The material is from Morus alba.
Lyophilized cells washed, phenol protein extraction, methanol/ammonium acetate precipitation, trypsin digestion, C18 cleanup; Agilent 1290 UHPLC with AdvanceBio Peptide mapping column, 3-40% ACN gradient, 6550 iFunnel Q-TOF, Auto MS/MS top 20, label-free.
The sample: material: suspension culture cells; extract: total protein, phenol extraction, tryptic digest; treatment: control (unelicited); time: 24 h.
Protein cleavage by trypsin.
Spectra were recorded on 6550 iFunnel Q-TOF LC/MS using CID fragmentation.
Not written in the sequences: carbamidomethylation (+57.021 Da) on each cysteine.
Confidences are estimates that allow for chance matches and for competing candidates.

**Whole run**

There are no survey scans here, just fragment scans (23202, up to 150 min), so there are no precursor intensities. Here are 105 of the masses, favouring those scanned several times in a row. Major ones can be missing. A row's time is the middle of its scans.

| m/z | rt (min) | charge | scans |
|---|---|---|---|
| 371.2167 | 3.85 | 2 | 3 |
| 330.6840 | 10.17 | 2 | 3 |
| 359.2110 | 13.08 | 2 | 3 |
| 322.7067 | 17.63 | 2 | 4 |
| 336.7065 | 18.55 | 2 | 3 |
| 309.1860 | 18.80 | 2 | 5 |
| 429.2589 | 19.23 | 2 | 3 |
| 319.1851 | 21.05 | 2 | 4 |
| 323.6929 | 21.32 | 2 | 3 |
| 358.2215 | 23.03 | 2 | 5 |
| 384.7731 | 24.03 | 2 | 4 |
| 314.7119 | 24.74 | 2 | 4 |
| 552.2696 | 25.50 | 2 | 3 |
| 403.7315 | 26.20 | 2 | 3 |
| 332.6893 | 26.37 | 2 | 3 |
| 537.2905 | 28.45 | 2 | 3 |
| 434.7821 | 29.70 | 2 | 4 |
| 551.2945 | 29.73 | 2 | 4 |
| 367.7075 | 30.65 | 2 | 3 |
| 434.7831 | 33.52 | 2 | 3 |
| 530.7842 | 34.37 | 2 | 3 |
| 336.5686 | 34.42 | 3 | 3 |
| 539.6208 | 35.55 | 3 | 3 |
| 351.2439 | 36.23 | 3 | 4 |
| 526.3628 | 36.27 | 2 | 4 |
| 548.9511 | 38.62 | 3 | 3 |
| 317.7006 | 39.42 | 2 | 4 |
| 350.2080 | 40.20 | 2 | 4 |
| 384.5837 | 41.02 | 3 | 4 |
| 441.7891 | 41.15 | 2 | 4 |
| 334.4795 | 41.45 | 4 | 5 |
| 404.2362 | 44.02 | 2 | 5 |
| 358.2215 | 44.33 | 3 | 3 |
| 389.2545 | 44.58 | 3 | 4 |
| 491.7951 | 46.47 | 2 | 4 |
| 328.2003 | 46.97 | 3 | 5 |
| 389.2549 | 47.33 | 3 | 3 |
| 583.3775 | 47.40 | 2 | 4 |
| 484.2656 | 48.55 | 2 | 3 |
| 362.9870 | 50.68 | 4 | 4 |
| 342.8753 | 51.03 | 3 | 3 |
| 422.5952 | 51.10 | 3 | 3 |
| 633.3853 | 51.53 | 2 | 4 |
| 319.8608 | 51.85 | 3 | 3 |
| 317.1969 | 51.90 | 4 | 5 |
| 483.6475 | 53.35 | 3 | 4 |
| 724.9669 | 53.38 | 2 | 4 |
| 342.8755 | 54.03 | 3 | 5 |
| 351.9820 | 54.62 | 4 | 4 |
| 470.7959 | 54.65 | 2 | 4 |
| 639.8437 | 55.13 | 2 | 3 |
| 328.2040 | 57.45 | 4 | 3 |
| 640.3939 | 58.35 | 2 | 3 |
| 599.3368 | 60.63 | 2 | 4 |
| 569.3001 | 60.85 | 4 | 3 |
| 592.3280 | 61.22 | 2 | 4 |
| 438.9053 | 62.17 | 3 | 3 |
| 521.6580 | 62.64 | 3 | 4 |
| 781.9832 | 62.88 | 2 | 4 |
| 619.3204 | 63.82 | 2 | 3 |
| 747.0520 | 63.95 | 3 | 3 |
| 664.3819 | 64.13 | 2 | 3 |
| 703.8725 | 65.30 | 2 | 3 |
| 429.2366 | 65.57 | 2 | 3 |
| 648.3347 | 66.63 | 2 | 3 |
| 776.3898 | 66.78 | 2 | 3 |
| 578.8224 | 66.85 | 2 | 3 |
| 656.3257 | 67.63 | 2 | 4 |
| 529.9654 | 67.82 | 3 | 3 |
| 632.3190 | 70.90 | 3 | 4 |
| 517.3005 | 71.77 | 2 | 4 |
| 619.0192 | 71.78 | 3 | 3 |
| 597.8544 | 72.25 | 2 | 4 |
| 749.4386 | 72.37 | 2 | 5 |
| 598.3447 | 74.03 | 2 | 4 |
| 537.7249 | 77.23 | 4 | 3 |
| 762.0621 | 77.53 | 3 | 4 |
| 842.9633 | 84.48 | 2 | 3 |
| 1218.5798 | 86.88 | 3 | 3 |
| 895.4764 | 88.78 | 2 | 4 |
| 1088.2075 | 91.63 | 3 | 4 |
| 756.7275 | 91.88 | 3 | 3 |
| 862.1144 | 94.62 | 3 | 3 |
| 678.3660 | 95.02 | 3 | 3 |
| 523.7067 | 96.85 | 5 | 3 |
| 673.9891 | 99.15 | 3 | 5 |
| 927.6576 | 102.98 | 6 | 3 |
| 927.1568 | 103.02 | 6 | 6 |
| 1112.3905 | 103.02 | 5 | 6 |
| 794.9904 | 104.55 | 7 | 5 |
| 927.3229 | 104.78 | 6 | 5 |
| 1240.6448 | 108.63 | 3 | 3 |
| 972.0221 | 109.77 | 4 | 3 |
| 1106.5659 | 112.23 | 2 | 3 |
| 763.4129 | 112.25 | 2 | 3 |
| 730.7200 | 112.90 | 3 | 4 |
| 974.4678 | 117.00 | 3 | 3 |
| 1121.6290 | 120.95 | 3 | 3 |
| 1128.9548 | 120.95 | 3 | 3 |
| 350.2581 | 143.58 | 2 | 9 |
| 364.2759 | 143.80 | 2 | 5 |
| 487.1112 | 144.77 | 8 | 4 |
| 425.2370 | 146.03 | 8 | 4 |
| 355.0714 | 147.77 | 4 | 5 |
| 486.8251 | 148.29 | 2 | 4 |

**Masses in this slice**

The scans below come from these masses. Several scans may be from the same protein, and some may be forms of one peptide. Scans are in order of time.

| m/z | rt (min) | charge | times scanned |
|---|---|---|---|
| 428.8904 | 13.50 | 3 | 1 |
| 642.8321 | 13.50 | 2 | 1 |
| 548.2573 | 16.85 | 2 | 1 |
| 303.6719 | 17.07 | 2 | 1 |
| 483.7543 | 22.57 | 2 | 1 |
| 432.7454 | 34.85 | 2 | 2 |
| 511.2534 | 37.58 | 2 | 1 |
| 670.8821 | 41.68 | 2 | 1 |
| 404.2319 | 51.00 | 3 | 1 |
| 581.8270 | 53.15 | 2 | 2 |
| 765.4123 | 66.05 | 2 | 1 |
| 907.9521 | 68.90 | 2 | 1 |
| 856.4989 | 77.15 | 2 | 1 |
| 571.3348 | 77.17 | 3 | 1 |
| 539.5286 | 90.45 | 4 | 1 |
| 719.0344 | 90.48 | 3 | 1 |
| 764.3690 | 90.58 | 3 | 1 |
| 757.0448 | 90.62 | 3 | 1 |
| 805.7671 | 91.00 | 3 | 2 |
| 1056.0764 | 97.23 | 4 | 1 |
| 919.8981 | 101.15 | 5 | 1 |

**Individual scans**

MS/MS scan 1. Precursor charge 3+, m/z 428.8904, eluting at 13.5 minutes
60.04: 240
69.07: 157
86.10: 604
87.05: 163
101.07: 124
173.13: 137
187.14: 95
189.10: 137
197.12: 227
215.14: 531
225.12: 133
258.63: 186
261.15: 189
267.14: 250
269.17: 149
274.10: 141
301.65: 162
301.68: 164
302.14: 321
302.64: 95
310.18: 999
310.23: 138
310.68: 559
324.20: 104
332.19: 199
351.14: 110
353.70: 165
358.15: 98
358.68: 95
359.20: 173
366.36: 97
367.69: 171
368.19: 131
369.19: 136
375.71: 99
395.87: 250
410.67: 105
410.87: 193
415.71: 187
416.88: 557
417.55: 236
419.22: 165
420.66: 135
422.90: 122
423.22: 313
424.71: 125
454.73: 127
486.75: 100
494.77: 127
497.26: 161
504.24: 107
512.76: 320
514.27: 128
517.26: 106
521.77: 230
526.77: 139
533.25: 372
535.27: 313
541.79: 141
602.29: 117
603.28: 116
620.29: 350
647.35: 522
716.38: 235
Suggested sequence: EIAHTISNSANK
Match probability: 99%
Ion assignments:
* 86.10 = Imm-L/I
* 215.14 = a2+
* 647.35 = b6-H2O+
* 533.25 = y5+
* 620.29 = y6+
* 302.14 = y6-NH3++
* 512.76 = b10++
* 267.14 = y5++
* 60.04 = Imm-S
* 521.77 = y10++
* 332.19 = y3+
* 261.15 = y2+
* 258.63 = y5-NH3++
* 367.69 = b7-H2O++
* 419.22 = y4+
* 301.65 = y6-H2O++
* 225.12 = b2-H2O+
* 424.71 = b8-H2O++
* 602.29 = y6-H2O+
* 603.28 = y6-NH3+
* 504.24 = b10-NH3++
* 358.68 = y7-NH3++

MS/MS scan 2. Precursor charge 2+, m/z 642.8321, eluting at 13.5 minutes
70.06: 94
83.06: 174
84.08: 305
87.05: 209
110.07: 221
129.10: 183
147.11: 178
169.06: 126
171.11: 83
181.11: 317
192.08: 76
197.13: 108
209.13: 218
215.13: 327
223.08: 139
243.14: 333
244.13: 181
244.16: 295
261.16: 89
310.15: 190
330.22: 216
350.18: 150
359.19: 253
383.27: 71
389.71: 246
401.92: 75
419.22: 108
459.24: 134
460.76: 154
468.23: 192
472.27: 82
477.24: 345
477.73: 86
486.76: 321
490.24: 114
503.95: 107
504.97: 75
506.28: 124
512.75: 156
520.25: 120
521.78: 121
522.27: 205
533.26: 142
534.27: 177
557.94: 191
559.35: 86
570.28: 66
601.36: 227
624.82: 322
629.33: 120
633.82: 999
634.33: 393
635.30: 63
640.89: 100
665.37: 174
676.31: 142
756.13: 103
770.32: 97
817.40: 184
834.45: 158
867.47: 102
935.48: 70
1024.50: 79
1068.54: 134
Same neutral mass as scan 1, at another charge and at about the same time. Shared peaks include scan 1's b10++, y4+, y5+ and y10++.
Suggested sequence: EIAHTISNSANK
Match probability: 98%
Ion assignments:
* 633.82 = precursor-H2O++
* 477.24 = b9++
* 243.14 = b2+
* 110.07 = Imm-H
* 468.23 = b9-H2O++
* 817.40 = y8-NH3+
* 147.11 = y1+
* 534.27 = b5-H2O+
* 665.37 = b6+
* 512.75 = b10++
* 533.26 = y5+
* 521.78 = y10++
* 419.22 = y4+
* 261.16 = y2+
* 477.73 = y9-NH3++
* 1024.50 = b10+

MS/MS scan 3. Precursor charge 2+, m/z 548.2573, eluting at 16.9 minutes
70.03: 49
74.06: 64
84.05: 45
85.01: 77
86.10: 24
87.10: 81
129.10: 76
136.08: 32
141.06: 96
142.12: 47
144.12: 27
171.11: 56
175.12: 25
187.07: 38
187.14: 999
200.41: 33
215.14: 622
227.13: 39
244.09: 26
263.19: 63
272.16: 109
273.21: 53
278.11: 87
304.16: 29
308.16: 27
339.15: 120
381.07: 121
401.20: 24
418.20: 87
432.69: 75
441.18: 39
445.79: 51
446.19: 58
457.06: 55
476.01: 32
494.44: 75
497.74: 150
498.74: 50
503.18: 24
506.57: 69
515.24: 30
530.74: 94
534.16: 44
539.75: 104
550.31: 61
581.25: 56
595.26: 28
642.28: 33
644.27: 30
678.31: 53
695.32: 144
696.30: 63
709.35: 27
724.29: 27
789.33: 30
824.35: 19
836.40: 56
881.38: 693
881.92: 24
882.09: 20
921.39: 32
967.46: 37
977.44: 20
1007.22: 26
Suggested sequence: TLGENYNER
Match probability: 99%
Ion assignments:
* 187.14 = a2+
* 881.38 = y7+
* 215.14 = b2+
* 497.74 = y8++
* 695.32 = y5+
* 339.15 = y5-H2O++
* 272.16 = b3+
* 539.75 = precursor-NH3++
* 418.20 = y3+
* 74.06 = a1+
* 678.31 = b6+
* 84.05 = Imm-E-H2O
* 441.18 = y7++
* 187.07 = int(GE)
* 921.39 = b8+
* 136.08 = Imm-Y
* 515.24 = b5+
* 304.16 = y2+
* 175.12 = y1+
* 401.20 = b4+
* 86.10 = Imm-L/I
* 977.44 = y8-NH3+
* 824.35 = y6+

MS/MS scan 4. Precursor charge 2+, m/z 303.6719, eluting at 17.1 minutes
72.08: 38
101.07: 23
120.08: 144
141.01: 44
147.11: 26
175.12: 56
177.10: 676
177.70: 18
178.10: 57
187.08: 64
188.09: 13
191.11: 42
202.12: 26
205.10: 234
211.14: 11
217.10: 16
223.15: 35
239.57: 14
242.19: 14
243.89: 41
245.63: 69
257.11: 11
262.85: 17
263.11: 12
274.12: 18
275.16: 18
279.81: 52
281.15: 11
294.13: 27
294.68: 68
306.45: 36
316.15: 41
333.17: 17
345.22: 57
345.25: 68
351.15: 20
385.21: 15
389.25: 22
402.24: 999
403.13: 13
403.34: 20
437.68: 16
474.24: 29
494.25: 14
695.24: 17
Suggested sequence: no reliable match

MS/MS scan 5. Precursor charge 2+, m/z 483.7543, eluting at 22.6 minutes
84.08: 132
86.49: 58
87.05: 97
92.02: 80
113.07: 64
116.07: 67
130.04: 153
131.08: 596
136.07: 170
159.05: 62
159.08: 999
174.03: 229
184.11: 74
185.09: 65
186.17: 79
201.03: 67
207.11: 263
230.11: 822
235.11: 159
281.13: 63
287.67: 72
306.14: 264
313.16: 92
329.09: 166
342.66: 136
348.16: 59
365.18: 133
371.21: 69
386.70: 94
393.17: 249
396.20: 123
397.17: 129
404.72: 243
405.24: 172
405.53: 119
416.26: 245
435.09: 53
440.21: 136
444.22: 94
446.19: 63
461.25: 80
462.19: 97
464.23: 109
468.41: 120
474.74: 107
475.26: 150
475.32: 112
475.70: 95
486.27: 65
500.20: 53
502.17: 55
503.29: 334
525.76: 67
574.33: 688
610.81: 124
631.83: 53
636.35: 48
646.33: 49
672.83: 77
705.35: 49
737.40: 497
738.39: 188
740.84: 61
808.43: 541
Suggested sequence: SAAYASLQR
Match probability: 99%
Ion assignments:
* 159.08 = b2+
* 230.11 = b3+
* 574.33 = y5+
* 131.08 = a2+
* 808.43 = y7+
* 737.40 = y6+
* 503.29 = y4+
* 306.14 = int(AAY)
* 207.11 = int(AY-CO)
* 393.17 = b4+
* 416.26 = y3+
* 404.72 = y7++
* 136.07 = Imm-Y
* 235.11 = int(AY)
* 365.18 = a4+
* 396.20 = y7-NH3++
* 287.67 = y5++
* 486.27 = y4-NH3+

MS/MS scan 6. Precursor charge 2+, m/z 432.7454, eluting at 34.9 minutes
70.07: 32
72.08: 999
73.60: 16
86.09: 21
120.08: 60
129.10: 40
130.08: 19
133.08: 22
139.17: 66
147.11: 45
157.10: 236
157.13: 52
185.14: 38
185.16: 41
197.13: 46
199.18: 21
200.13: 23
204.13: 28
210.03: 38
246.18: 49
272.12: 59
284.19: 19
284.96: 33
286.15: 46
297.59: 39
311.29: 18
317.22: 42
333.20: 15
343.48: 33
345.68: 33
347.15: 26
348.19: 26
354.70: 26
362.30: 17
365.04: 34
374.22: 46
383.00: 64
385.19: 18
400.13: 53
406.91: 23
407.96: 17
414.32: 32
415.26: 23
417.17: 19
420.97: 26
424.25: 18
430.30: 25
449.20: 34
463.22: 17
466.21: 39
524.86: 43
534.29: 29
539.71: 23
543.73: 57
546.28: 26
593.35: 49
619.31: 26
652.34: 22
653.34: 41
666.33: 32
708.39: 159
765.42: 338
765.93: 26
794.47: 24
Suggested sequence: VGDYLAVK
Match probability: 98%
Ion assignments:
* 72.08 = Imm-V
* 765.42 = y7+
* 157.10 = b2+
* 708.39 = y6+
* 272.12 = b3+
* 246.18 = y2+
* 147.11 = y1+
* 129.10 = a2+
* 449.20 = int(GDYL)
* 354.70 = y6++
* 348.19 = int(YLA)
* 619.31 = b6+
* 430.30 = y4+
* 417.17 = b4-H2O+
* 130.08 = y1-NH3+
* 463.22 = int(DYLA)

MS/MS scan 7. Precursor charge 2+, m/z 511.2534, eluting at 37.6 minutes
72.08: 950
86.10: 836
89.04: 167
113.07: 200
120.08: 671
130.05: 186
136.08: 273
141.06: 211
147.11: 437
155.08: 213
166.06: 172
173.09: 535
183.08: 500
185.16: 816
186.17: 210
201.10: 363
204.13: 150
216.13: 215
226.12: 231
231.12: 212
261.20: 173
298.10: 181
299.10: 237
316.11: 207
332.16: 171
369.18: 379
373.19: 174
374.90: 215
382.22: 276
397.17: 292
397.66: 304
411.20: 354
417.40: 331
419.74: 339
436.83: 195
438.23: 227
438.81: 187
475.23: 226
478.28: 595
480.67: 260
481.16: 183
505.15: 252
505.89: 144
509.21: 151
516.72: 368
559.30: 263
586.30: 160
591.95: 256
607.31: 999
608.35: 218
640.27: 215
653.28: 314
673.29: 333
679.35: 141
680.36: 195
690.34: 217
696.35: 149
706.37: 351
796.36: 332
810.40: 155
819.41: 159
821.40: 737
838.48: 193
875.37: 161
Suggested sequence: EADVESMIK
Match probability: 90%
Ion assignments:
* 607.31 = y5+
* 72.08 = Imm-V
* 86.10 = Imm-L/I
* 821.40 = y7+
* 478.28 = y4+
* 173.09 = a2+
* 183.08 = b2-H2O+
* 147.11 = y1+
* 411.20 = y7++
* 706.37 = y6+
* 397.17 = b4-H2O+
* 231.12 = y4-NH3++
* 316.11 = b3+
* 298.10 = b3-H2O+
* 332.16 = int(SMI)
* 875.37 = b8+

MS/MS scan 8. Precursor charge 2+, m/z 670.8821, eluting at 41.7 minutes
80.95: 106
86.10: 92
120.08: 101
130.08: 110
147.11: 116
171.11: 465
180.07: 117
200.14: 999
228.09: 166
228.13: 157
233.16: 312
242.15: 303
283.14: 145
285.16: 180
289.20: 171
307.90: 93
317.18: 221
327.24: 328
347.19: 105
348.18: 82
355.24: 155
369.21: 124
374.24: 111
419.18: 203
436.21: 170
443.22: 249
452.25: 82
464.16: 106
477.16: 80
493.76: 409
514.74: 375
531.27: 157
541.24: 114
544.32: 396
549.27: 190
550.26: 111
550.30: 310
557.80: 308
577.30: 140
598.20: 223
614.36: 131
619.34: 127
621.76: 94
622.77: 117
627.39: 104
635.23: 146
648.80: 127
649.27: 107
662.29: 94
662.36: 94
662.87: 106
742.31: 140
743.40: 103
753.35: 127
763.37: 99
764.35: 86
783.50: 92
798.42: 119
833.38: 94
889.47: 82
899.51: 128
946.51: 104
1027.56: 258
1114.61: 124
Suggested sequence: LGALPEGLKDAEK
Match probability: 90%
Ion assignments:
* 171.11 = b2+
* 493.76 = y9++
* 550.30 = y10++
* 242.15 = b3+
* 355.24 = b4+
* 577.30 = y11-NH3++
* 147.11 = y1+
* 347.19 = y3+
* 743.40 = y7-NH3+
* 662.36 = precursor-NH3++
* 86.10 = Imm-L/I
* 889.47 = y8+

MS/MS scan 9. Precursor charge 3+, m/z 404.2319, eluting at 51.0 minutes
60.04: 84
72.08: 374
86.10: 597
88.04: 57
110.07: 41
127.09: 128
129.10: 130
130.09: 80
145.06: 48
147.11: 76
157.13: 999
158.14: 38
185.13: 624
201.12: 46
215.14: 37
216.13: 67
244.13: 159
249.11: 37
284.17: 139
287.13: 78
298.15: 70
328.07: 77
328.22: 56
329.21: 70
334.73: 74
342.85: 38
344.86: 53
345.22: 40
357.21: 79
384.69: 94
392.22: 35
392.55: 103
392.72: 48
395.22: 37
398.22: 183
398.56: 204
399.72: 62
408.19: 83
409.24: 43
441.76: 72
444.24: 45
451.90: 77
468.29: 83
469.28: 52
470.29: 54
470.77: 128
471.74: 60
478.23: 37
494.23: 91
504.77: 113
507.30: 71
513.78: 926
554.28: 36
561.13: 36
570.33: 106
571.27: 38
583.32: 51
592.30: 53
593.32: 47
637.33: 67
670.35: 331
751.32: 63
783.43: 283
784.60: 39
Suggested sequence: ALSGVISDALHK
Match probability: 99%
Ion assignments:
* 157.13 = a2+
* 513.78 = y10++
* 185.13 = b2+
* 86.10 = Imm-L/I
* 72.08 = Imm-V
* 670.35 = y6+
* 783.43 = y7+
* 398.56 = precursor-NH3+++
* 398.22 = precursor-H2O+++
* 244.13 = int(SGV)
* 284.17 = y2+
* 129.10 = y1-H2O+
* 504.77 = y10-H2O++
* 570.33 = y11++
* 60.04 = Imm-S
* 468.29 = y4+
* 130.09 = y1-NH3+
* 357.21 = int(LSGV)
* 147.11 = y1+
* 441.76 = y8++
* 88.04 = Imm-D
* 583.32 = y5+
* 110.07 = Imm-H
* 392.22 = y7++

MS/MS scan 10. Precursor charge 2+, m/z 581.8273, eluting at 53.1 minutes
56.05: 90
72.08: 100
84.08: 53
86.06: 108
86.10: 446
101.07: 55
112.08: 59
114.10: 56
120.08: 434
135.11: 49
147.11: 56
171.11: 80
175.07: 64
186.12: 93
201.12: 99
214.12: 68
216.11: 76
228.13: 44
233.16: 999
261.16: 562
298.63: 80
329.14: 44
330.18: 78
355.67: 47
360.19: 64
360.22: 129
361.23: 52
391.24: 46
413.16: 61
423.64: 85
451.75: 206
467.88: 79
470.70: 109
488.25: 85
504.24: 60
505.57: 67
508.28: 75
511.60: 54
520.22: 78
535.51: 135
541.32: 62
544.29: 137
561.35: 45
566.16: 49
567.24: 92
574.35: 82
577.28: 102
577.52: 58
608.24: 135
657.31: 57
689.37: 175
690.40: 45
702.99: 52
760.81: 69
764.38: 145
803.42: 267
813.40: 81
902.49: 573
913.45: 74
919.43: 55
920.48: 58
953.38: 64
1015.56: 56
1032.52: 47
Suggested sequence: FIVNDTINVK
Match probability: 99%
Ion assignments:
* 233.16 = a2+
* 902.49 = y8+
* 261.16 = b2+
* 86.10 = Imm-L/I
* 120.08 = Imm-F
* 803.42 = b7+
* 451.75 = y8++
* 689.37 = y6+
* 360.22 = b3+
* 72.08 = Imm-V
* 186.12 = int(VN-CO)
* 574.35 = y5+
* 508.28 = y9++
* 214.12 = int(VN)
* 1015.56 = y9+
* 147.11 = y1+
* 84.08 = Imm-K-NH3
* 329.14 = int(VND)

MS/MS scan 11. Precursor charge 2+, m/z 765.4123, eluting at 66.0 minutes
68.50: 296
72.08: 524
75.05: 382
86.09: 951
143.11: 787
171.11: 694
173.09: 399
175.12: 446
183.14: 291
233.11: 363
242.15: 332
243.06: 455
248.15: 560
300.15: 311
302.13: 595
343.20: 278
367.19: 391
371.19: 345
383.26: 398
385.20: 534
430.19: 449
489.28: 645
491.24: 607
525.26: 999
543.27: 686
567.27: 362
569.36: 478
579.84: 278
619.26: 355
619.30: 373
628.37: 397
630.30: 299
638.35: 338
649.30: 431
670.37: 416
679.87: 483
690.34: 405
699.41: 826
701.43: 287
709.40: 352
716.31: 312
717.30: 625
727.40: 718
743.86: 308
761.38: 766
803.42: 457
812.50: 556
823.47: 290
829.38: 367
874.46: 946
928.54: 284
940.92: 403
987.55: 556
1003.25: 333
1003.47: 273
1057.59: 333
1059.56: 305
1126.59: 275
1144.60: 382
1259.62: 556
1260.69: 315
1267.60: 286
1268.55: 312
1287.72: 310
Suggested sequence: TAAEGLLALAQNETK
Match probability: 98%
Ion assignments:
* 525.26 = b6-H2O+
* 874.46 = y8+
* 727.40 = b8+
* 543.27 = b6+
* 491.24 = y4+
* 987.55 = y9+
* 803.42 = y7+
* 430.19 = b5+
* 670.37 = y13-H2O++
* 690.34 = y6+
* 173.09 = b2+
* 619.30 = y5+
* 709.40 = b8-H2O+
* 371.19 = int(AEGL)
* 638.35 = b7-H2O+
* 300.15 = int(EGL)
Probably mixed in: GIVDSEDLPLNISR [z=2] - y4+ 489.28, y6+ 699.41, b7+ 716.31, y7+ 812.50

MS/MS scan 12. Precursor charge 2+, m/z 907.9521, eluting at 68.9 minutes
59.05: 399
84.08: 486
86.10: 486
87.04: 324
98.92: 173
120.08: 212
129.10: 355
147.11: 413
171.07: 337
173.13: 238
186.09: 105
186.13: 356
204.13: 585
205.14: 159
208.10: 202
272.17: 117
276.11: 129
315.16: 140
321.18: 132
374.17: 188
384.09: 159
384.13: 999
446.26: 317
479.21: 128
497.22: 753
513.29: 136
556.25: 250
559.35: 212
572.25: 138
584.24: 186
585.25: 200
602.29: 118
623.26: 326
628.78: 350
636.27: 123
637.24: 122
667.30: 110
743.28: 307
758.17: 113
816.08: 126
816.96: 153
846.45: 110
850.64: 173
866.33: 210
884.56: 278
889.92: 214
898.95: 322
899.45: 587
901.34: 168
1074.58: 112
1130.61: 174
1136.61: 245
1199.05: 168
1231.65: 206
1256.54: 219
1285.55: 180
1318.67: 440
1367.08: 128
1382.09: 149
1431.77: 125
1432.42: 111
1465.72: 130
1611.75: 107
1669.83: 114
Suggested sequence: not identified

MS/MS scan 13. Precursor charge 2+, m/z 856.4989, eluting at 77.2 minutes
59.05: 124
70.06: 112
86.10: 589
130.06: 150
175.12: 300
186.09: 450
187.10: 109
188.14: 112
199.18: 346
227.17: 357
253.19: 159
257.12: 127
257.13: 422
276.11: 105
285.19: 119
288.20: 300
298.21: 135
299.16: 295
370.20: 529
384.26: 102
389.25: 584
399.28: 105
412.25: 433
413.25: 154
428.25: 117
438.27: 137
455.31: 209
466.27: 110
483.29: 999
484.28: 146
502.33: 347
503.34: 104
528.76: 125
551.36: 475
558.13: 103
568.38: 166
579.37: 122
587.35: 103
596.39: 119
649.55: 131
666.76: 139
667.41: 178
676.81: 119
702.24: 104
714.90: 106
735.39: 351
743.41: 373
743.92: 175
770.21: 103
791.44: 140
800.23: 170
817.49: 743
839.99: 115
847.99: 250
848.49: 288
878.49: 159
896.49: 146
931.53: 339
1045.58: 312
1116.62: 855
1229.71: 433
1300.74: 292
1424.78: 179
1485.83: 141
Suggested sequence: LIGQAIANNPAFITLR
Match probability: 99%
Ion assignments:
* 483.29 = b5+
* 1116.62 = y10+
* 817.49 = y7+
* 86.10 = Imm-L/I
* 389.25 = y3+
* 370.20 = int(IGQA)
* 186.09 = int(GQ)
* 1229.71 = y11+
* 412.25 = b4+
* 743.41 = y14++
* 227.17 = b2+
* 502.33 = y4+
* 199.18 = a2+
* 931.53 = y8+
* 1045.58 = y9+
* 175.12 = y1+
* 288.20 = y2+
* 1300.74 = y12+
* 847.99 = precursor-NH3++
* 1424.78 = b14+
* 667.41 = b7+
* 1485.83 = y14+
* 791.44 = y15-NH3++
* 70.06 = Imm-P
* 466.27 = y8++
* 714.90 = y13++

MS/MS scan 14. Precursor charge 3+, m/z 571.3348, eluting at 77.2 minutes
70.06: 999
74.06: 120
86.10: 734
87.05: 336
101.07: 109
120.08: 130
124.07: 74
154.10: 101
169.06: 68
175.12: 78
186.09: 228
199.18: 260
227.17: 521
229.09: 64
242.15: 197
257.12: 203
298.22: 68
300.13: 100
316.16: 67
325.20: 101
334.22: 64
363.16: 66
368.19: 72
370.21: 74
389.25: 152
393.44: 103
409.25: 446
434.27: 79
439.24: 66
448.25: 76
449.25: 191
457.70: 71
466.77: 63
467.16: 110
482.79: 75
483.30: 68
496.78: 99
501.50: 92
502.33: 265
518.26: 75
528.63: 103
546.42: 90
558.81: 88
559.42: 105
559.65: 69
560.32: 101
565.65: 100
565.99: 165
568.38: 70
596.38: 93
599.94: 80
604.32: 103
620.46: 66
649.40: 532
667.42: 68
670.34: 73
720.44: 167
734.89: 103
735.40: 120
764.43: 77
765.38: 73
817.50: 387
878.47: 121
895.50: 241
Same neutral mass as scan 13, in a different charge state and at about the same time. Shared peaks include scan 13's b2+, y1+, y3+, y4+ and y7+.
Suggested sequence: LIGQAIANNPAFITLR
Match probability: 99%
Ion assignments:
* 70.06 = Imm-P
* 86.10 = Imm-L/I
* 649.40 = y5+
* 227.17 = b2+
* 409.25 = y7++
* 817.50 = y7+
* 502.33 = y4+
* 199.18 = a2+
* 895.50 = b9+
* 186.09 = int(GQ)
* 257.12 = int(GQA)
* 720.44 = y6+
* 389.25 = y3+
* 120.08 = Imm-F
* 878.47 = b9-NH3+
* 735.40 = y14-NH3++ isotope
* 734.89 = y14-NH3++
* 300.13 = int(ANN)
* 565.65 = precursor-NH3+++
* 596.38 = b6+
* 558.81 = y10++
* 175.12 = y1+
* 764.43 = b8-NH3+
* 370.21 = int(IGQA)
* 568.38 = a6+
* 667.42 = b7+

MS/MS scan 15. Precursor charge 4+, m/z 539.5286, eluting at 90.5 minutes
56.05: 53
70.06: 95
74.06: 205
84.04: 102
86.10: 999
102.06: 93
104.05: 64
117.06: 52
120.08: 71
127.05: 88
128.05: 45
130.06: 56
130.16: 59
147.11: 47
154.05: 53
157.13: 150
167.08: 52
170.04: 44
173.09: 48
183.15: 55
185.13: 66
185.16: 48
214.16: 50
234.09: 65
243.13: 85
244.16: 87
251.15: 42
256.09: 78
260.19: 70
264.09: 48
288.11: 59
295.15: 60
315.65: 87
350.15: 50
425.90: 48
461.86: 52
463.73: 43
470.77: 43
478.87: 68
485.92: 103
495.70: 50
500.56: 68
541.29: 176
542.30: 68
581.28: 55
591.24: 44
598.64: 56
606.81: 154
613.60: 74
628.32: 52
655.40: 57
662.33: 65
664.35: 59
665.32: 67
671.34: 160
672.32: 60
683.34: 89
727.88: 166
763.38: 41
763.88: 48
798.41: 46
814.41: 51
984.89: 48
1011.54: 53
Suggested sequence: GSEAALTAIEMASLFEHHLK
Match probability: 90%
Ion assignments:
* 86.10 = Imm-L/I
* 74.06 = y1++
* 541.29 = y9++
* 727.88 = y12++
* 671.34 = y11++
* 606.81 = y10++
* 157.13 = int(AL-CO)
* 84.04 = Imm-E-H2O
* 102.06 = Imm-E
* 683.34 = b8-H2O+
* 256.09 = b3-H2O+
* 120.08 = Imm-F
* 260.19 = y2+
* 185.13 = int(AL)
* 662.33 = y11-H2O++
* 104.05 = Imm-M
* 288.11 = int(SEA)
* 117.06 = a2+
* 814.41 = b9+
* 173.09 = int(TA)
* 763.88 = y13++ isotope
* 147.11 = y1+
* 251.15 = int(HL)
* 763.38 = y13++

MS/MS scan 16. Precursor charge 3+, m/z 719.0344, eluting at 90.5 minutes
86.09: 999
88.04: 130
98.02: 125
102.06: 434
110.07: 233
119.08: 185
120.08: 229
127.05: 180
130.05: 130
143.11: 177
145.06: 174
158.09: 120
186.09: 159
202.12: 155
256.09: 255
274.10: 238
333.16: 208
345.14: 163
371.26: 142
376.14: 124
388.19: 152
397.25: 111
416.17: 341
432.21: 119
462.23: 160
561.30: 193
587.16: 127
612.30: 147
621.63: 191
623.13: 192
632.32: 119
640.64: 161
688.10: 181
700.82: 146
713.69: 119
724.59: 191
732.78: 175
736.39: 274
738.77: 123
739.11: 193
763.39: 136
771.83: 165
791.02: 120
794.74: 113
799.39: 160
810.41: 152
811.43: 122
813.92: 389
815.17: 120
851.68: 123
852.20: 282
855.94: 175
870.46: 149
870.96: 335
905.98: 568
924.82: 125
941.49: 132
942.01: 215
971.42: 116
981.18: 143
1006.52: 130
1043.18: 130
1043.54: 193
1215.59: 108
Suggested sequence: GSEAALTAIEMASLFEHHLK
Match probability: 90%
Ion assignments:
* 86.09 = Imm-L/I
* 905.98 = y16++
* 102.06 = Imm-E
* 813.92 = y14++
* 416.17 = b5+
* 256.09 = b3-H2O+
* 274.10 = b3+
* 120.08 = Imm-F
* 127.05 = b2-H2O+
* 145.06 = b2+
* 345.14 = b4+
* 810.41 = y6+
* 870.46 = y15++
* 612.30 = b7-H2O+
* 763.39 = y13++
* 941.49 = y17++
* 397.25 = y3+

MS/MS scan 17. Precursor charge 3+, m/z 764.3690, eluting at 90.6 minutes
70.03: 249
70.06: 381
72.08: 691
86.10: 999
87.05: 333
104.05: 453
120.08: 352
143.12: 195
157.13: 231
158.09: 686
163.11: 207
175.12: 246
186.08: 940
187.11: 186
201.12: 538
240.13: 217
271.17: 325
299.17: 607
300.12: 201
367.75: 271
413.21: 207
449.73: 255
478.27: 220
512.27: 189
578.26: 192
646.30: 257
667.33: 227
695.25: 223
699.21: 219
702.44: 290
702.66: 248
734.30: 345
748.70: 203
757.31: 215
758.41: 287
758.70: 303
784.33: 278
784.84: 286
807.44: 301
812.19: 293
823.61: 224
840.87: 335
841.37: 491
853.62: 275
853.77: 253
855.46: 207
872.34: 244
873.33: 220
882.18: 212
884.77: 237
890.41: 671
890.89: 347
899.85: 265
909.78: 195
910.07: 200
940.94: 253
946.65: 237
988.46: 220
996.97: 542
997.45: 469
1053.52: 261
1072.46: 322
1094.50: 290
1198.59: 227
Suggested sequence: NAINVVLTSADVTVDGFCMSR plus a sodium ion in place of a proton (+21.982 Da), site not determined
Match probability: 40%
Ion assignments:
* 86.10 = Imm-L/I
* 186.08 = b2+
* 72.08 = Imm-V
* 158.09 = a2+
* 890.41 = y16++
* 299.17 = b3+
* 996.97 = y18++
* 201.12 = int(VT)
* 841.37 = y15++ isotope
* 104.05 = Imm-M
* 120.08 = Imm-F
* 840.87 = y15++
* 271.17 = a3+
* 1072.46 = y9+
* 758.70 = precursor-NH3+++
* 784.33 = y14++
* 1053.52 = y19++
* 872.34 = y7+
* 988.46 = y18-NH3++
* 757.31 = y6+
* 413.21 = b4+
* 512.27 = b5+

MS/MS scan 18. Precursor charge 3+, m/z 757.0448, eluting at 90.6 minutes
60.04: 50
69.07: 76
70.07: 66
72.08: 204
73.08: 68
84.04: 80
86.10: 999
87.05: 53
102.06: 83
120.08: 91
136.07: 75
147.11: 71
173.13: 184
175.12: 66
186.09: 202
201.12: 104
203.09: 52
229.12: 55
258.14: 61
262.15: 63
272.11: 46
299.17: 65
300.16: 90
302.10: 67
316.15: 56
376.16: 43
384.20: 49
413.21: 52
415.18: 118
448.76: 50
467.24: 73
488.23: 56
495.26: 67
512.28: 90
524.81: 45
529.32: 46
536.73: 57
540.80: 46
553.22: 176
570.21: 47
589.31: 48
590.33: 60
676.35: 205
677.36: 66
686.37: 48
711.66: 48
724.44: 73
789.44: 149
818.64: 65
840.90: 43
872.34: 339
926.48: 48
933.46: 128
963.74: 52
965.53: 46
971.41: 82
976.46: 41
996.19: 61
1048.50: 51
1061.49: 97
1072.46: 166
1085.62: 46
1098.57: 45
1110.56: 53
Suggested sequence: NAINVVLTSADVTVDGFCMSR
Match probability: 90%
Ion assignments:
* 86.10 = Imm-L/I
* 872.34 = y7+
* 72.08 = Imm-V
* 186.09 = b2+
* 553.22 = y4+
* 1072.46 = y9+
* 120.08 = Imm-F
* 512.28 = b5+
* 971.41 = y8+
* 724.44 = b7+
* 495.26 = b5-NH3+
* 175.12 = y1+
* 299.17 = b3+
* 262.15 = y2+
* 536.73 = y9++
* 316.15 = int(DVT)
* 87.05 = a1+
* 413.21 = b4+
* 60.04 = Imm-S
* 965.53 = b10-H2O+
* 1098.57 = b11+
* 376.16 = y3-NH3+

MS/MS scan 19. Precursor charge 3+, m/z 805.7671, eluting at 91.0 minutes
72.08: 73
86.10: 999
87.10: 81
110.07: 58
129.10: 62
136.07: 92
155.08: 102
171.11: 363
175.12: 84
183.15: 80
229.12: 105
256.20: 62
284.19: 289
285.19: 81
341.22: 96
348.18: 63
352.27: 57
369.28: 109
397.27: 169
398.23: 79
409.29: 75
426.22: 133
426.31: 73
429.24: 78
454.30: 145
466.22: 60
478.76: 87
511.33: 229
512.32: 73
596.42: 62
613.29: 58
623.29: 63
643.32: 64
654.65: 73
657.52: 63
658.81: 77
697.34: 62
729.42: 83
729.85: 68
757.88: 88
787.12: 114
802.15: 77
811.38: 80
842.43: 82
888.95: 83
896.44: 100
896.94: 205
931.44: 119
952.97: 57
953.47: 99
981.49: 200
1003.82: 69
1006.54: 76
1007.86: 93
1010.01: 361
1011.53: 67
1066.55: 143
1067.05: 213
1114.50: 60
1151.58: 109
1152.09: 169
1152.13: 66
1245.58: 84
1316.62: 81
Suggested sequence: IGIIGGIGLYAAANSLYNVEGGHR
Match probability: 99%
Ion assignments:
* 86.10 = Imm-L/I
* 171.11 = b2+
* 1010.01 = y20++
* 284.19 = b3+
* 511.33 = b6+
* 1067.05 = y21++ isotope
* 896.94 = y17++ isotope
* 981.49 = y19++
* 397.27 = b4+
* 454.30 = b5+
* 1066.55 = y21++
* 426.22 = y4+
* 931.44 = y8+
* 1151.58 = y23++
* 229.12 = int(VE)
* 896.44 = y17++
* 953.47 = y18++ isotope
* 341.22 = int(GIIG)
* 136.07 = Imm-Y
* 175.12 = y1+
* 1245.58 = y11+
* 1316.62 = y12+
* 87.10 = Imm-L/I isotope
* 811.38 = y15++
* 658.81 = y12++
* 72.08 = Imm-V
* 729.85 = y14++
* 623.29 = y11++
* 256.20 = a3+
* 466.22 = y8++
* 1114.50 = y10-NH3+
* 110.07 = Imm-H
* 952.97 = y18++

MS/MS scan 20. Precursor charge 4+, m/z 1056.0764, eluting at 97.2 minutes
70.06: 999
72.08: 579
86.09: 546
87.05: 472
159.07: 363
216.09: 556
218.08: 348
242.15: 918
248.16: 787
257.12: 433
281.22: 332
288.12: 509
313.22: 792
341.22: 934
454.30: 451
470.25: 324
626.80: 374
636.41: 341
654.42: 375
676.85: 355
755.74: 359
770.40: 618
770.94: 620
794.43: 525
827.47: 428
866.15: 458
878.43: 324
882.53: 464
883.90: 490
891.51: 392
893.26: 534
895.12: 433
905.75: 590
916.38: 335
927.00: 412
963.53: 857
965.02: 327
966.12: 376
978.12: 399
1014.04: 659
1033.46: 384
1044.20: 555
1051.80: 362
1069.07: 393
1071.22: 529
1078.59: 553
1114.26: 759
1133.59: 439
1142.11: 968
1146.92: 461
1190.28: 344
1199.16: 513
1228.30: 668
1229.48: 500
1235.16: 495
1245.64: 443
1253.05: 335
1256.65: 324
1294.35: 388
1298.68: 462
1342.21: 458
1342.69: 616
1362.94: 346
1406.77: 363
Suggested sequence: IAGVLSLEVEDGNLQSEALQQTGSQLAMHVVAAKPQFLTK
Match probability: 90%
Ion assignments:
* 70.06 = Imm-P
* 1142.11 = y21++
* 341.22 = b4+
* 242.15 = b3+
* 963.53 = y18++
* 313.22 = a4+
* 248.16 = y2+
* 1014.04 = y19++
* 770.94 = y14++
* 72.08 = Imm-V
* 86.09 = Imm-L/I
* 288.12 = int(SEA)
* 87.05 = Imm-N
* 882.53 = b9+
* 1298.68 = y24++
* 1146.92 = y32+++
* 1342.21 = y25++
* 866.15 = y24+++
* 454.30 = b5+
* 1133.59 = y21-NH3++
* 257.12 = int(QQ)
* 827.47 = y15++
* 1069.07 = y20-H2O++
* 891.51 = y16++
* 1294.35 = y36+++
* 654.42 = b7+
* 1051.80 = precursor-NH3++++
* 636.41 = b7-H2O+
* 1256.65 = y35+++

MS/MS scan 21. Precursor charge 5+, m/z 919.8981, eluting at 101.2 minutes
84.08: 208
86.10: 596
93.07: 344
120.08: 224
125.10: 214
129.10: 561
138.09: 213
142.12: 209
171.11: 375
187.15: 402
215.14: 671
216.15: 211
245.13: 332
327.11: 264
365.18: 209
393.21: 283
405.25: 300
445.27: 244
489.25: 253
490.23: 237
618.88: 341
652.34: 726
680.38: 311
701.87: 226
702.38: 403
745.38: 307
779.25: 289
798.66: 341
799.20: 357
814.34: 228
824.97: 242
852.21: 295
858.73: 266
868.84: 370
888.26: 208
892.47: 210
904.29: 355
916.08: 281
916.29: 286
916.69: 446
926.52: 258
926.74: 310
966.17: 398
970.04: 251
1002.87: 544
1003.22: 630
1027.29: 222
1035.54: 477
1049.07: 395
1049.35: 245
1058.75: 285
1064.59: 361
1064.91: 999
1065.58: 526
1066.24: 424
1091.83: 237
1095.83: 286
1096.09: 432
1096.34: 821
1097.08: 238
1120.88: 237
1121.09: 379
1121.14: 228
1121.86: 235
Suggested sequence: no peptide assigned

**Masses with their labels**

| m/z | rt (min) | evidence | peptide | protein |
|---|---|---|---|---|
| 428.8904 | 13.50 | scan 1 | EIAHTISNSANK | Prohibitin (W9R5K3) |
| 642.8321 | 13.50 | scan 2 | EIAHTISNSANK | Prohibitin (W9R5K3) |
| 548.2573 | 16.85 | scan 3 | TLGENYNER | Prohibitin (W9R5K3) |
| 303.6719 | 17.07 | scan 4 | no label | - |
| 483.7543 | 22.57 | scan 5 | SAAYASLQR | Heat shock protein STI (W9R4M6) |
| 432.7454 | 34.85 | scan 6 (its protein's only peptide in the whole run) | VGDYLAVK | NADH-cytochrome b5 reductase (W9QYB4) (rests on one peptide) |
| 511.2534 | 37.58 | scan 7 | EADVESMIK | 3-oxoacyl-[acyl-carrier-protein] reductase (W9RTD1) |
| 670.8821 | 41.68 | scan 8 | LGALPEGLKDAEK | Heat shock protein STI (W9R4M6) |
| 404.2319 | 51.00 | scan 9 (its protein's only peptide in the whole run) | ALSGVISDALHK | Low-temperature-induced 65 kDa protein (W9S4V8) (rests on one peptide) |
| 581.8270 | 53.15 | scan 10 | FIVNDTINVK | EFTS |
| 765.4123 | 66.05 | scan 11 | TAAEGLLALAQNETK | EFTS |
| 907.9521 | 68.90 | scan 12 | no label | - |
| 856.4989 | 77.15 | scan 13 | LIGQAIANNPAFITLR | Prohibitin (W9R5K3) |
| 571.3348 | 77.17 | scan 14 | LIGQAIANNPAFITLR | Prohibitin (W9R5K3) |
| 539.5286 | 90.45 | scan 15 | GSEAALTAIEMASLFEHHLK | 6,7-dimethyl-8-ribityllumazine synthase, chloroplastic (W9SAX0) |
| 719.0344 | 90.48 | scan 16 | GSEAALTAIEMASLFEHHLK | 6,7-dimethyl-8-ribityllumazine synthase, chloroplastic (W9SAX0) |
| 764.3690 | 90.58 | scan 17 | NAINVVLTSADVTVDGFCMSR with a sodium ion in place of a proton (+21.982 Da) (unlocalised) (only a guess) | Protein EXORDIUM (W9R7W8), if the peptide is right |
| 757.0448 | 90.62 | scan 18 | NAINVVLTSADVTVDGFCMSR | Protein EXORDIUM (W9R7W8) |
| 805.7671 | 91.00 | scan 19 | IGIIGGIGLYAAANSLYNVEGGHR | Prohibitin (W9R5K3) |
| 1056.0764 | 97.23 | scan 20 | IAGVLSLEVEDGNLQSEALQQTGSQLAMHVVAAKPQFLTK | EFTS |
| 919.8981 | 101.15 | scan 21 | no label | - |

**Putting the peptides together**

- Scans 1, 2, 3, 13, 14 and 19: 4 peptides of Prohibitin (L484_010535, W9R5K3, Morus notabilis). These scans cover residues 22-45, 119-127, 233-248 and 255-266 of its 288 residues.
- Scans 5 and 8: 2 peptides of Heat shock protein STI (L484_019004, W9R4M6, Morus notabilis). These scans cover residues 43-51 and 432-444 of its 574 residues.
- Scans 10, 11 and 20: 3 peptides of Elongation factor Ts, mitochondrial (EFTS, W9S906, Morus notabilis). These scans cover residues 128-142, 257-296 and 347-356 of its 386 residues.